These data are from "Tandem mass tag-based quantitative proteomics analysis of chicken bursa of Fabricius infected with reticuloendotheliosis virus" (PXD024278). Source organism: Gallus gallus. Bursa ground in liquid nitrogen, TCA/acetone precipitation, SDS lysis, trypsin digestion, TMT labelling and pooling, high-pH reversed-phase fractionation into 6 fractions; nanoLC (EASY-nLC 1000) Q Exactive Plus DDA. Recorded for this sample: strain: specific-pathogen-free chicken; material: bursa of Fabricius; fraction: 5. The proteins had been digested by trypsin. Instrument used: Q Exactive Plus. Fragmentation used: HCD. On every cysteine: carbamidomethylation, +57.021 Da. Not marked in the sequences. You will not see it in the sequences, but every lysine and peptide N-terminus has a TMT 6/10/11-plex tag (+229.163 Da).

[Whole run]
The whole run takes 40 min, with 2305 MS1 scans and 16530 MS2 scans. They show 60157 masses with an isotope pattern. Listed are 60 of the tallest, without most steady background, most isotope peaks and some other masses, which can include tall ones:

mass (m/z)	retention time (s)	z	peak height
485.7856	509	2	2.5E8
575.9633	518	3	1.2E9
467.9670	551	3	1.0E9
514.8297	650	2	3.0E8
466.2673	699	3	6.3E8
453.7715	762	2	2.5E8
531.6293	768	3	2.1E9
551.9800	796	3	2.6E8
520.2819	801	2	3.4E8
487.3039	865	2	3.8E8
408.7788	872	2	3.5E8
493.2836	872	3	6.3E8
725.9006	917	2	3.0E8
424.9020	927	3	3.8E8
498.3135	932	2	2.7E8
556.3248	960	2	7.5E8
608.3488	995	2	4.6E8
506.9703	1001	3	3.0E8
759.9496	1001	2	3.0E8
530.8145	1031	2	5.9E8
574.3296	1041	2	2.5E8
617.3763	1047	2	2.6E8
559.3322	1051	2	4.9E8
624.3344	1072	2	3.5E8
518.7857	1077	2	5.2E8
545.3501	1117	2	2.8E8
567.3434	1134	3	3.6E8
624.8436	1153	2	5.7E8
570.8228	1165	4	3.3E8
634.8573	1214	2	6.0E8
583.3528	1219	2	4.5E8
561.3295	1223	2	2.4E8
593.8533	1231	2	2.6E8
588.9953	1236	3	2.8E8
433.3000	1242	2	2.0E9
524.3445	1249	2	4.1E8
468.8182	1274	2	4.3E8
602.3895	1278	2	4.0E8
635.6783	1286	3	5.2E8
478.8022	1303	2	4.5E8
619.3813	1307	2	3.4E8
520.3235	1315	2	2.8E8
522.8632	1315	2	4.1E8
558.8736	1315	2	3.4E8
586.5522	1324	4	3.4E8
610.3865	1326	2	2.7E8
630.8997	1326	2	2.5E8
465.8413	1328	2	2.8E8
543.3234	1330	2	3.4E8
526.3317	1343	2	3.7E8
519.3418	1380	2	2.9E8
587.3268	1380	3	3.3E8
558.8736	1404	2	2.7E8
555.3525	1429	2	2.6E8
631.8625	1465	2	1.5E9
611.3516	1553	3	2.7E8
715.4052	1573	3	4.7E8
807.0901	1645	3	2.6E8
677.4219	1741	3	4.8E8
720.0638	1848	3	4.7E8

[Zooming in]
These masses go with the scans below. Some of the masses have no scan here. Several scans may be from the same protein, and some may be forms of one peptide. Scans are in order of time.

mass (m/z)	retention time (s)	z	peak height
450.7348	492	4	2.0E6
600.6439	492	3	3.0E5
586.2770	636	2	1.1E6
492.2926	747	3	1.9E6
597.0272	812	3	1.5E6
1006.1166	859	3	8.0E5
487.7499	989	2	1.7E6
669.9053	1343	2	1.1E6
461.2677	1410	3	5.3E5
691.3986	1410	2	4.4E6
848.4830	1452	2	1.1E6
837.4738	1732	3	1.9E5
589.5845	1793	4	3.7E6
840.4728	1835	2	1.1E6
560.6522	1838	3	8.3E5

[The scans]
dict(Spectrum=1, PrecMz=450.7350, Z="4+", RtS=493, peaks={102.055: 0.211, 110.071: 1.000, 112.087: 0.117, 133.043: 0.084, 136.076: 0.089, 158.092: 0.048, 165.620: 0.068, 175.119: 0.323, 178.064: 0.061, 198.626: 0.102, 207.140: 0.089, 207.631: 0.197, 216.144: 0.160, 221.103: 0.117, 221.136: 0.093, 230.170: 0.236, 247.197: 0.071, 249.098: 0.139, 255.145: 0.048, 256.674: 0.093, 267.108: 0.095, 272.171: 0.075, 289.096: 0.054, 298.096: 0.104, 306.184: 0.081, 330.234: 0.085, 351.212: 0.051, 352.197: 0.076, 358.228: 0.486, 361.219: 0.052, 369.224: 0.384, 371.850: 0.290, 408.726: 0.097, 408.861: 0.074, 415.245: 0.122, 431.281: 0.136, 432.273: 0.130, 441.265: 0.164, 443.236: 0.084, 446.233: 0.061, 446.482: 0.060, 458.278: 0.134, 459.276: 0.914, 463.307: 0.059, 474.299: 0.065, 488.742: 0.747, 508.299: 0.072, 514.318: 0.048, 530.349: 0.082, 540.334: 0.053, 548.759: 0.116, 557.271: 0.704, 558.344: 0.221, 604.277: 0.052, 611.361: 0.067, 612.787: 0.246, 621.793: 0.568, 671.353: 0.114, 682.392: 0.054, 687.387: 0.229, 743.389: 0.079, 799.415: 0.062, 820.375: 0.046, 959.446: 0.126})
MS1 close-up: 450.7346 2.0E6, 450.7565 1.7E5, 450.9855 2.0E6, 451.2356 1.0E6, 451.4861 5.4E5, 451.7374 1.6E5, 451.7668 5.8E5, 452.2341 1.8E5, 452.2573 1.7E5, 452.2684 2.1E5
Assignments: 175.119 -> y1 +R, 272.171 -> y2 +P, 369.224 -> y3 +P, 408.726 -> y6^2 +QYR, 488.742 -> y7^2 +C, 557.271 -> y8^2 +H, 371.850 -> y8^3, 621.793 -> y9^2 +E, 358.228 -> b1 +Q, 459.276 -> b2 +T, 558.344 -> b3 +V, 687.387 -> b4 +E, 158.092 -> y1-NH3, 255.145 -> y2-NH3, 351.212 -> y3-H2O, 352.197 -> y3-NH3, 508.299 -> y4-NH3, 799.415 -> y6-NH3, 959.446 -> y7-NH3, 548.759 -> y8-NH3^2, 612.787 -> y9-H2O^2, 441.265 -> b2-H2O, 540.334 -> b3-H2O, 330.234 -> a1, 431.281 -> a2, 530.349 -> a3, 446.233 -> p-H2O^4, 446.482 -> p-NH3^4, 249.098 -> EH-H2O internal, 267.108 -> EH internal, 289.096 -> CQ internal, 298.096 -> HC internal, 102.055 -> immonium E, 110.071 -> immonium H, 112.087 -> immonium R-NH3, 133.043 -> immonium C(cam), 136.076 -> immonium Y, 230.170 -> tag ion
Top hit: QTVEHCQYRPPR (very strong)

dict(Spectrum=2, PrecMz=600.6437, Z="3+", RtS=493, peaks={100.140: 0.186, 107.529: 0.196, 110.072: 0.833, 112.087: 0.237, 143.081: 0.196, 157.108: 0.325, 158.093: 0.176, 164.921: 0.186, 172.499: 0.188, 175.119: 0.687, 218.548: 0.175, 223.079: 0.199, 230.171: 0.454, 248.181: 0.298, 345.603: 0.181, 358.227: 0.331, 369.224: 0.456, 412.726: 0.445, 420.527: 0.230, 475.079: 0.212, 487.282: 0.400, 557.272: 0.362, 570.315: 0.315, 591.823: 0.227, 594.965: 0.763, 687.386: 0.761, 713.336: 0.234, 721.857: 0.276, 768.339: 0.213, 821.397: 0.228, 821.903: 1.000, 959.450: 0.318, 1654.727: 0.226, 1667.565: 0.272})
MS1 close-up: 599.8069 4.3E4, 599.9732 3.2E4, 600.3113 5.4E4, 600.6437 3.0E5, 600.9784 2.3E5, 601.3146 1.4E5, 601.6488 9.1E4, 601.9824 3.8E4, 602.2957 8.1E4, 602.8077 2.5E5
The same neutral mass as scan 1, in a different charge state and at about the same time. The peaks in common include scan 1's b1, b4, y1, y3 and y8^2.
Assignments: 175.119 -> y1 +R, 369.224 -> y3 +PP, 557.272 -> y8^2, 721.857 -> y11^2 +TVE, 358.227 -> b1 +Q, 687.386 -> b4 +TVE, 412.726 -> b5^2 +H, 157.108 -> y1-H2O, 158.093 -> y1-NH3, 959.450 -> y7-NH3, 713.336 -> y11-NH3^2, 594.965 -> p-NH3^3, 110.072 -> immonium H, 112.087 -> immonium R-NH3, 230.171 -> tag ion
Top hit: QTVEHCQYRPPR (strong)

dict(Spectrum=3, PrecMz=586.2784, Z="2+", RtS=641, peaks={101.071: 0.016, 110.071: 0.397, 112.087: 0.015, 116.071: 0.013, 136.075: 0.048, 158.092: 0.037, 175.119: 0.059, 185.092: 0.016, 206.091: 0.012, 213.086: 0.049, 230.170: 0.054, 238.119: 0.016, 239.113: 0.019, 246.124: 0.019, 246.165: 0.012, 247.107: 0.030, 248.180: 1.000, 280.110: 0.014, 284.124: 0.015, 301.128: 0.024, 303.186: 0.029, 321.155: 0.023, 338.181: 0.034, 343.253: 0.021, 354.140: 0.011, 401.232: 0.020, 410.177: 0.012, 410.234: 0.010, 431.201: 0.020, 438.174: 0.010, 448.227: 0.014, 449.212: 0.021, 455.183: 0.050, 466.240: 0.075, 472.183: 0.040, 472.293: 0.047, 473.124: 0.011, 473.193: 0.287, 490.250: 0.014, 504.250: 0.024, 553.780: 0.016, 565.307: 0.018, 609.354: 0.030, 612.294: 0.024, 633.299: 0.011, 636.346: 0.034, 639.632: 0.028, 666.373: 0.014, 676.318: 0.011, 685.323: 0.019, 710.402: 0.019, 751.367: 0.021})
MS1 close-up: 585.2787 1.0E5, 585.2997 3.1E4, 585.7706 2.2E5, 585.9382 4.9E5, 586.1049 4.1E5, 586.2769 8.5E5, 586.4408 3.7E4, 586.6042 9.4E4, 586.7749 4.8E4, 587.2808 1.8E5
Assignments: -
Top hit: not identified

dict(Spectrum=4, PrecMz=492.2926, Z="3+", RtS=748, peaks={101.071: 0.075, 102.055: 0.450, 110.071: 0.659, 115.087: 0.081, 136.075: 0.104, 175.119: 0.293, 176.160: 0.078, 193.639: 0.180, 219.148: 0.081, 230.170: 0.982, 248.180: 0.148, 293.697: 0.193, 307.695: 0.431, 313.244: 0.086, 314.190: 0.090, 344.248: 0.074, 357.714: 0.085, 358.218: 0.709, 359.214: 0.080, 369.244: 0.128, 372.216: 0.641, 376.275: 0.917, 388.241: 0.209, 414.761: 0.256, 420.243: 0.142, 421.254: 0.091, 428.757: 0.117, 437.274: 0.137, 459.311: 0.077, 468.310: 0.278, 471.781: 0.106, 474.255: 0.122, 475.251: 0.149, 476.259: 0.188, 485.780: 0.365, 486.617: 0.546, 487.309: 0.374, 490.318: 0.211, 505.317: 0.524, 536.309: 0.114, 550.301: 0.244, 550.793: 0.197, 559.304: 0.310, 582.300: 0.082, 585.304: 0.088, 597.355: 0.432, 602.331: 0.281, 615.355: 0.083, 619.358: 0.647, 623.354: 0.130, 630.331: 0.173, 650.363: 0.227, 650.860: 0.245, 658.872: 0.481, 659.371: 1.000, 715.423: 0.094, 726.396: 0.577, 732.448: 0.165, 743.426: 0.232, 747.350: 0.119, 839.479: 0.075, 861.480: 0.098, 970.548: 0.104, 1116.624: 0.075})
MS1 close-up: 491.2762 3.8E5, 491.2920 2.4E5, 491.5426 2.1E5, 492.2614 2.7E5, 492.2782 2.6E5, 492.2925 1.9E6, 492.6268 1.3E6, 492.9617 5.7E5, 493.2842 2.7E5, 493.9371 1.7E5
Assignments: 376.275 -> y1 +K, 505.317 -> y2 +E, 619.358 -> y3 +N, 732.448 -> y4 +L, 861.480 -> y5 +E, 193.639 -> b1^2 +R, 307.695 -> b3^2 +VE, 743.426 -> b4 +E, 372.216 -> b4^2, 428.757 -> b5^2 +L, 970.548 -> b6 +N, 485.780 -> b6^2, 550.301 -> b7^2 +E, 487.309 -> y2-H2O, 602.331 -> y3-NH3, 715.423 -> y4-NH3, 358.218 -> y4-NH3^2, 468.310 -> b2-NH3, 597.355 -> b3-NH3, 726.396 -> b4-NH3, 839.479 -> b5-NH3, 420.243 -> b5-NH3^2, 486.617 -> p-NH3^3, 102.055 -> immonium E, 230.170 -> tag ion
Top hit: RVEELNEK (very strong)

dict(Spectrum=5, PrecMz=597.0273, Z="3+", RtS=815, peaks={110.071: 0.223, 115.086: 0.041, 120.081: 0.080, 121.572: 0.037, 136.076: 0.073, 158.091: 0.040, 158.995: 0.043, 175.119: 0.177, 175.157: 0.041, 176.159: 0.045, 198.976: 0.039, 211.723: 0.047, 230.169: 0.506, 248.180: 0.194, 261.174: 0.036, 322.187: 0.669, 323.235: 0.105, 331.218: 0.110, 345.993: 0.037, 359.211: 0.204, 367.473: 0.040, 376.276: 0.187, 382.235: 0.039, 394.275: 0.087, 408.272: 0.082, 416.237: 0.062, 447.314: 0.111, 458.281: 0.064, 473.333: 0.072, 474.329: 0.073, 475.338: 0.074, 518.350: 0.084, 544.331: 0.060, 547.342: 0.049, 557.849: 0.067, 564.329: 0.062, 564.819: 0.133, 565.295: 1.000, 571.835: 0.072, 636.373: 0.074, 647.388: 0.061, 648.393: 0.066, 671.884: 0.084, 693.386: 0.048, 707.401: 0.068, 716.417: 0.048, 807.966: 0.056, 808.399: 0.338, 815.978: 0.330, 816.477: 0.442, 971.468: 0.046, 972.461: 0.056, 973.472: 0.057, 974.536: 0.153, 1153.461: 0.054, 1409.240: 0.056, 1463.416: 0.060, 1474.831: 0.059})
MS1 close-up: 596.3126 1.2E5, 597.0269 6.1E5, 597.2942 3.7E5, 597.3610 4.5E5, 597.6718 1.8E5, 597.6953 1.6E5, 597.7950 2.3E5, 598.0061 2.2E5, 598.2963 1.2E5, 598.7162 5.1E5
Assignments: 376.276 -> y1 +K, 447.314 -> y2 +A, 518.350 -> y3 +A, 647.388 -> y4 +E, 974.536 -> y7 +PTE, 359.211 -> b1 +E, 458.281 -> b2 +V, 408.272 -> b3^2 +K, 636.373 -> b7^2, 671.884 -> b8^2 +A, 707.401 -> b9^2 +A, 331.218 -> a1, 230.169 -> tag ion
Top hit: EVKPTEEAAK (very strong)

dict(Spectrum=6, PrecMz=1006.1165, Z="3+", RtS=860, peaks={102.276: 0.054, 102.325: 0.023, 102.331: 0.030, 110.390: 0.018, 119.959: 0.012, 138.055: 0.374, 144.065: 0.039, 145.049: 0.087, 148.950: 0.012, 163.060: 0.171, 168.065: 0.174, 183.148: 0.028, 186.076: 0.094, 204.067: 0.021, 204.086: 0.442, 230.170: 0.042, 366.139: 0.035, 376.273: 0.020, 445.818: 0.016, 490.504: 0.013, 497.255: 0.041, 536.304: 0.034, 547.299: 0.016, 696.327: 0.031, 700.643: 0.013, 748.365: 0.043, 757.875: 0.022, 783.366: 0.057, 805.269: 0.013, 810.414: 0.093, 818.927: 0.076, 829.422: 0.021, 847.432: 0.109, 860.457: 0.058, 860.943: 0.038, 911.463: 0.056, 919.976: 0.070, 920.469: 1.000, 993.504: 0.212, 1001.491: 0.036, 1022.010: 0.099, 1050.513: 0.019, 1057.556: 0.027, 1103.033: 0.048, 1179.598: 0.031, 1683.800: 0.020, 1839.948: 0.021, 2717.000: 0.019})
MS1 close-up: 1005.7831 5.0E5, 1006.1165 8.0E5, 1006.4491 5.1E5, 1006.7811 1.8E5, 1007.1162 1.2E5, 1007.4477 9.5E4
Assignments: 376.273 -> y1 +K, 536.304 -> y2 +C, 696.327 -> y3 +C, 783.366 -> y4 +S, 993.504 -> y6 +PL, 497.255 -> y6^2, 1179.598 -> y8 +SV, 138.055 -> HexNAc fragment, 144.065 -> HexNAc fragment, 168.065 -> HexNAc-2H2O, 186.076 -> HexNAc-H2O, 204.086 -> HexNAc, 366.139 -> HexHexNAc, 818.927 -> Y0^2, 920.469 -> Y1^2, 1022.010 -> Y2^2, 1103.033 -> Y3^2, 1839.948 -> Y1, 230.170 -> tag ion
Top hit: NNSVPLSCCK, glycosylated (about 1378 Da of glycan, composition uncertain), taking the precursor as the M+1 isotope peak (strong)

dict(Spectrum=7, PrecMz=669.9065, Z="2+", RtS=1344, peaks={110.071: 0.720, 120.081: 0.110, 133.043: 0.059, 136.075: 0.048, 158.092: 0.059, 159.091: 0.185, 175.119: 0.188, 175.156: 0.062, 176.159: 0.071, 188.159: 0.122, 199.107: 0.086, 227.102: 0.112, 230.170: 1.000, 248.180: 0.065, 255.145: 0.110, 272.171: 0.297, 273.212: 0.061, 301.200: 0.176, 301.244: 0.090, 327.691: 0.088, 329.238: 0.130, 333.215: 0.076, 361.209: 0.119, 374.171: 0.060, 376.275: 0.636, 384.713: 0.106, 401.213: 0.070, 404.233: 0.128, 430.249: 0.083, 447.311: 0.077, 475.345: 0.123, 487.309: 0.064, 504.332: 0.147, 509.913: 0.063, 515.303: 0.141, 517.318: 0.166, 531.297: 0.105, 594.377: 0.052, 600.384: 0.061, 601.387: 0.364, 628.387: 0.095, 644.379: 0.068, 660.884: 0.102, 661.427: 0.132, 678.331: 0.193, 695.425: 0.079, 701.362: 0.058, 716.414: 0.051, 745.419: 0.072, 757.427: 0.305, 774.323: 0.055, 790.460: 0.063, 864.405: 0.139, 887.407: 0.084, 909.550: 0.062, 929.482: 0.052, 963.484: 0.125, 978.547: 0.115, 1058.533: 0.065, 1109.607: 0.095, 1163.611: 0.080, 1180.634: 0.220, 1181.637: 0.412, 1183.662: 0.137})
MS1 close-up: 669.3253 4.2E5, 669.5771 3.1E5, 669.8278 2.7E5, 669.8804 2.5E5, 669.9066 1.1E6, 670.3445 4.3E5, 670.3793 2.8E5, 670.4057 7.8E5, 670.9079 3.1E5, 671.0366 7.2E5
Assignments: 376.275 -> y1 +K, 447.311 -> y2 +A, 594.377 -> y3 +F, 695.425 -> y4 +T, 909.550 -> y6 +TI, 430.249 -> b2 +AE, 531.297 -> b3 +T, 644.379 -> b4 +I, 745.419 -> b5 +T, 273.212 -> a1, 120.081 -> immonium F, 230.170 -> tag ion
Top hit: AETITFAK (very strong)

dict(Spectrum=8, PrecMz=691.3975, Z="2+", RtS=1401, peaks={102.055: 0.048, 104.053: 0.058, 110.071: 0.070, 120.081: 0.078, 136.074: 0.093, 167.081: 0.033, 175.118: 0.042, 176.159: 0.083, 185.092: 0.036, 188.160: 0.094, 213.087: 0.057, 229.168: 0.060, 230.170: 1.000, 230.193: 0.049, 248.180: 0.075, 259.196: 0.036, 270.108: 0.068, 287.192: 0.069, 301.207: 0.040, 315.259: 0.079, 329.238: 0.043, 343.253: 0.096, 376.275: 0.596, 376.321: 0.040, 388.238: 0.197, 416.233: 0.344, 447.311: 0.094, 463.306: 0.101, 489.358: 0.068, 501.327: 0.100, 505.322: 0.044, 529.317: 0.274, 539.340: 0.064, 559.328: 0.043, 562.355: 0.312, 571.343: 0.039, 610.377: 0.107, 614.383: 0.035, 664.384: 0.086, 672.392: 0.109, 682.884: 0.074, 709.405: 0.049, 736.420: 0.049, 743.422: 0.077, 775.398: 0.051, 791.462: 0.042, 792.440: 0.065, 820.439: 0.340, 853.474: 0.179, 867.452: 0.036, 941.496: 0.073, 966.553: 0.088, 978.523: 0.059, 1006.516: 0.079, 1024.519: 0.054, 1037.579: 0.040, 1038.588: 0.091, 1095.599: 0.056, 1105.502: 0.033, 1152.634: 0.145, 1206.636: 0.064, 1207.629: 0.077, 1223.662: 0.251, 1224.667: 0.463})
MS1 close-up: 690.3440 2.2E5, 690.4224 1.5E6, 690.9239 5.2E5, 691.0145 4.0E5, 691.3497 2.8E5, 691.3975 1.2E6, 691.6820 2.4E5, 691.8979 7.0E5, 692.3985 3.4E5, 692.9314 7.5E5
Assignments: 376.275 -> y1 +K, 562.355 -> y2 +W, 853.474 -> y4 +YQ, 966.553 -> y5 +L, 1095.599 -> y6 +E, 287.192 -> b1 +G, 416.233 -> b2 +E, 529.317 -> b3 +L, 820.439 -> b5 +YQ, 1006.516 -> b6 +W, 259.196 -> a1, 388.238 -> a2, 501.327 -> a3, 792.440 -> a5, 978.523 -> a6, 682.884 -> p-NH3^2, 102.055 -> immonium E, 136.074 -> immonium Y, 230.170 -> tag ion
Top hit: GELYQWK (strong)

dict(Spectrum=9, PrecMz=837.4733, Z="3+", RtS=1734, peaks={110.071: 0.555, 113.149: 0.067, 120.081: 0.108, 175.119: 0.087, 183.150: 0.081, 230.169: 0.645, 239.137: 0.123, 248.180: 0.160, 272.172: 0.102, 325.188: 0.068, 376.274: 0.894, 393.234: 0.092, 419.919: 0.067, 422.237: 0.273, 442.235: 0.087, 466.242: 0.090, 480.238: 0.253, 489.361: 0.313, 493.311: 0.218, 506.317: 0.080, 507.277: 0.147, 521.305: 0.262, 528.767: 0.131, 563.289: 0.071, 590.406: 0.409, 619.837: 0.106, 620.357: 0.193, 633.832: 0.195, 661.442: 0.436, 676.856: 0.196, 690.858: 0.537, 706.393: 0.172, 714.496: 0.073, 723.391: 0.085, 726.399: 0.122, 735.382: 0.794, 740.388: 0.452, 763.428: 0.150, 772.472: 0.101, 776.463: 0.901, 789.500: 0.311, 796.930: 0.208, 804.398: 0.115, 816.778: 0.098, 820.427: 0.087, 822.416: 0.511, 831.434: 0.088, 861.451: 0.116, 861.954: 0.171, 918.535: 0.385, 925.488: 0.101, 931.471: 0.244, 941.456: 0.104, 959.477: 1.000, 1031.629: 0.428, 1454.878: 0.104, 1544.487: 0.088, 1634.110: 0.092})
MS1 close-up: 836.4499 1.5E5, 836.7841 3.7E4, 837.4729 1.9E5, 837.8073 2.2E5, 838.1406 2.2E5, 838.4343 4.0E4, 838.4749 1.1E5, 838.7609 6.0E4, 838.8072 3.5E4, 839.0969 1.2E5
Assignments: 376.274 -> y1 +K, 489.361 -> y2 +I, 590.406 -> y3 +T, 661.442 -> y4 +A, 789.500 -> y5 +Q, 918.535 -> y6 +E, 1031.629 -> y7 +L, 1454.878 -> y11, 776.463 -> y12^2 +P, 393.234 -> b1 +Y, 507.277 -> b2 +N, 620.357 -> b3 +L, 735.382 -> b4 +N(deam), 822.416 -> b5 +S, 959.477 -> b6 +H, 480.238 -> b6^2, 528.767 -> b7^2 +P, 633.832 -> b9^2 +PL, 690.858 -> b10^2 +N, 740.388 -> b11^2 +V, 796.930 -> b12^2 +L, 861.451 -> b13^2 +E, 925.488 -> b14^2 +Q, 772.472 -> y5-NH3, 804.398 -> b5-H2O, 941.456 -> b6-H2O, 325.188 -> PLN internal, 422.237 -> PPLN internal, 521.305 -> PPLNV internal, 110.071 -> immonium H, 230.169 -> tag ion, 861.954 -> b13^2 M+1
Top hit: YNLN(deam)SHPPLNVLEQATIK (very strong)

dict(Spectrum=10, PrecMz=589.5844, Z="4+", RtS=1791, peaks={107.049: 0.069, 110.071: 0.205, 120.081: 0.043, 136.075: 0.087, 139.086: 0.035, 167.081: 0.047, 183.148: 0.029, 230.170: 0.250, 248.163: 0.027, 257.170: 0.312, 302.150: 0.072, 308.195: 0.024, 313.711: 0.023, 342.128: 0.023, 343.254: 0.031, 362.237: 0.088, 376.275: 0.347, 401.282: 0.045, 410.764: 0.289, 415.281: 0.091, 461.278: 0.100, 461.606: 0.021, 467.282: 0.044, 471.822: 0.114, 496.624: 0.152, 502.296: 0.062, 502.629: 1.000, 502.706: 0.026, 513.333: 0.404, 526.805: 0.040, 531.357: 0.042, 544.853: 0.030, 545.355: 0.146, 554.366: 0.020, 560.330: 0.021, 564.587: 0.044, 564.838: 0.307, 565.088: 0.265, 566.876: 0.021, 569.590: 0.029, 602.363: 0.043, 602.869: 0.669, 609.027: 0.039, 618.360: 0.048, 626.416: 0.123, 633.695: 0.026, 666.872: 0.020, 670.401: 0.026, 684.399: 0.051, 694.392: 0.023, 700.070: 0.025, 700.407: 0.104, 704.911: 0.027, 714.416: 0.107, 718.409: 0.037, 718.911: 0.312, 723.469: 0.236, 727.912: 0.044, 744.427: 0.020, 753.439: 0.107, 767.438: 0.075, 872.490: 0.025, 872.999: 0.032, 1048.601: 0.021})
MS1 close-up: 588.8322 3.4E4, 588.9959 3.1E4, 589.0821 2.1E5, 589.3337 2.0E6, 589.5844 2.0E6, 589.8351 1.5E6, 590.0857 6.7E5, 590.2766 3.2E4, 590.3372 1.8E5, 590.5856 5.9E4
Assignments: -
Top hit: not identified

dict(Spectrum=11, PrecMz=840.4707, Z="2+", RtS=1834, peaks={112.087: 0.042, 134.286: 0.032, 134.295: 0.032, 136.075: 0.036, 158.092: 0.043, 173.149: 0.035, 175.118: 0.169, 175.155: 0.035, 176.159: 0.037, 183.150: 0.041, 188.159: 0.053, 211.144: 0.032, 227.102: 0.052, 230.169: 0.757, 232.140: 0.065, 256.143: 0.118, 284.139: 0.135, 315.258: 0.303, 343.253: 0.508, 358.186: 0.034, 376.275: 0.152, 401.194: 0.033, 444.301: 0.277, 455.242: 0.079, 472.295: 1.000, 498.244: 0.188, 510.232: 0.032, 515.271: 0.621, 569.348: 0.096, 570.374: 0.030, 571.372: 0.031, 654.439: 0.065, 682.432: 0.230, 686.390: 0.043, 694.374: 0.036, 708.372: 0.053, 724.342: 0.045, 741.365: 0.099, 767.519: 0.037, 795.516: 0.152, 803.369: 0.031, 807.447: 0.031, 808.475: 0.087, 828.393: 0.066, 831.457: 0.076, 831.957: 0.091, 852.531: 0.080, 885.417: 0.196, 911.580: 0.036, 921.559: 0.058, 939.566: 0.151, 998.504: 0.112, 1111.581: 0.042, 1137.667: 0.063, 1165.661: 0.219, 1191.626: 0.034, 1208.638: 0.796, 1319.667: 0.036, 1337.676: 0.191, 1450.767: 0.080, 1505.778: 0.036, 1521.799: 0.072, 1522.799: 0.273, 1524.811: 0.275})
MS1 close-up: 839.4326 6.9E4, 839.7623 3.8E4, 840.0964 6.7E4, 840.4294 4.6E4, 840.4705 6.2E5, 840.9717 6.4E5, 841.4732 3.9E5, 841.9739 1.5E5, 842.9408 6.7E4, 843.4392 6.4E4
Assignments: 175.118 -> y1 +R, 232.140 -> y2 +G, 515.271 -> y4 +PW, 741.365 -> y6 +PE, 828.393 -> y7 +S, 885.417 -> y8 +G, 998.504 -> y9 +L, 1111.581 -> y10 +L, 1208.638 -> y11 +P, 1337.676 -> y12 +E, 343.253 -> b1 +L, 472.295 -> b2 +E, 569.348 -> b3 +P, 682.432 -> b4 +L, 795.516 -> b5 +L, 852.531 -> b6 +G, 939.566 -> b7 +S, 1165.661 -> b9 +PE, 158.092 -> y1-NH3, 401.194 -> y3-NH3, 498.244 -> y4-NH3, 724.342 -> y6-NH3, 1319.667 -> y12-H2O, 921.559 -> b7-H2O, 315.258 -> a1, 444.301 -> a2, 654.439 -> a4, 767.519 -> a5, 1137.667 -> a9, 831.457 -> p-H2O^2, 831.957 -> p-NH3^2, 183.150 -> PL-CO internal, 211.144 -> PL internal, 227.102 -> EP internal, 256.143 -> PW-CO internal, 284.139 -> PW internal, 510.232 -> PEPW internal, 112.087 -> immonium R-NH3, 230.169 -> tag ion
Top hit: LEPLLGSPEPWGR (very strong)

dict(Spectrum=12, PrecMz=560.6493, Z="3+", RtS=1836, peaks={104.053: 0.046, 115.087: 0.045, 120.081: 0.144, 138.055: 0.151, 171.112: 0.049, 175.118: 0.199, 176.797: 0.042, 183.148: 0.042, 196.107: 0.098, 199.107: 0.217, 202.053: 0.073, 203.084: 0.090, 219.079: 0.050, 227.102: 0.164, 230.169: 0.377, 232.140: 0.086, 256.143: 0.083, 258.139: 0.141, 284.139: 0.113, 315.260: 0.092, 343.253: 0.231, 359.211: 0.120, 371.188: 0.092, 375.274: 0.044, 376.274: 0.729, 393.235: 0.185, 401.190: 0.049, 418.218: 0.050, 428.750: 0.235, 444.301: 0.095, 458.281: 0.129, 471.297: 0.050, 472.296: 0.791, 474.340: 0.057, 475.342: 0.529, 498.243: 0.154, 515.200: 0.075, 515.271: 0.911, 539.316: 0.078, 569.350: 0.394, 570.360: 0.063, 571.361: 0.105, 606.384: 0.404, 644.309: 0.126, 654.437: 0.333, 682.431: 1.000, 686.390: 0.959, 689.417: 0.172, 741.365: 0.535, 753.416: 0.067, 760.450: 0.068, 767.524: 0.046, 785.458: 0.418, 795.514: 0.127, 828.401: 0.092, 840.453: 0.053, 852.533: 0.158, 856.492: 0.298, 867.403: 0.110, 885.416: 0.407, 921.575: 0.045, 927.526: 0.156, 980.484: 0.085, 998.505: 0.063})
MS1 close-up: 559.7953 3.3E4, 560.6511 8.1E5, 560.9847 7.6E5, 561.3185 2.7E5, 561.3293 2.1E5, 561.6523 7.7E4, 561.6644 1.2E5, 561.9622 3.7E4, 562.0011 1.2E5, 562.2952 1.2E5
Same neutral mass as scan 11, at another charge and at about the same time. Shared peaks include scan 11's b6, y1, y2, y4, y6, y7, y8 and y9.
Assignments: 175.118 -> y1 +R, 232.140 -> y2 +G, 418.218 -> y3 +W, 515.271 -> y4 +P, 258.139 -> y4^2, 644.309 -> y5 +E, 741.365 -> y6 +P, 371.188 -> y6^2, 828.401 -> y7 +S, 885.416 -> y8 +G, 998.505 -> y9 +L, 343.253 -> b1 +L, 472.296 -> b2 +E, 569.350 -> b3 +P, 682.431 -> b4 +L, 795.514 -> b5 +L, 852.533 -> b6 +G, 401.190 -> y3-NH3, 498.243 -> y4-NH3, 867.403 -> y8-H2O, 980.484 -> y9-H2O, 315.260 -> a1, 444.301 -> a2, 654.437 -> a4, 767.524 -> a5, 171.112 -> LG internal, 199.107 -> EP-CO internal, 227.102 -> EP internal, 256.143 -> PW-CO internal, 284.139 -> PW internal, 230.169 -> tag ion
Top hit: LEPLLGSPEPWGR (very strong)

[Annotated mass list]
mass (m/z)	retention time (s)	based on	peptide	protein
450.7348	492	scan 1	QTVEHCQYRPPR	UBR5
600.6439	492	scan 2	QTVEHCQYRPPR	UBR5
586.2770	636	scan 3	unassigned	-
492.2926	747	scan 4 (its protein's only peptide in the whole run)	RVEELNEK	CEP152 (rests on one peptide)
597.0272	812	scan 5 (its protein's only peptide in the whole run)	EVKPTEEAAK	CAMSAP2 (rests on one peptide)
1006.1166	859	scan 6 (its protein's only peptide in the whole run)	NNSVPLSCCK, glycosylated (about 1378 Da of glycan, composition uncertain), taking the precursor as the M+1 isotope peak	TSPAN3 (rests on one peptide)
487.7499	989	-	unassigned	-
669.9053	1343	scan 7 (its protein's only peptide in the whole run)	AETITFAK	CDT1 (rests on one peptide)
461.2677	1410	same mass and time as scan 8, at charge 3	GELYQWK	UBR5
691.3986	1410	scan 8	GELYQWK	UBR5
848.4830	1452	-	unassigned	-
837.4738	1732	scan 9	YNLN(deam)SHPPLNVLEQATIK	UBR5
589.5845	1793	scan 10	unassigned	-
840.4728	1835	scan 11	LEPLLGSPEPWGR	IPO4
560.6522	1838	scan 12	LEPLLGSPEPWGR	IPO4

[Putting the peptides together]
- Scans 1, 2, 8 and 9: 3 peptides of E3 ubiquitin-protein ligase UBR5 (UBR5, A0A8V0YDJ7). These scans cover residues 32-49, 382-388 and 1295-1306 of its 2807 residues.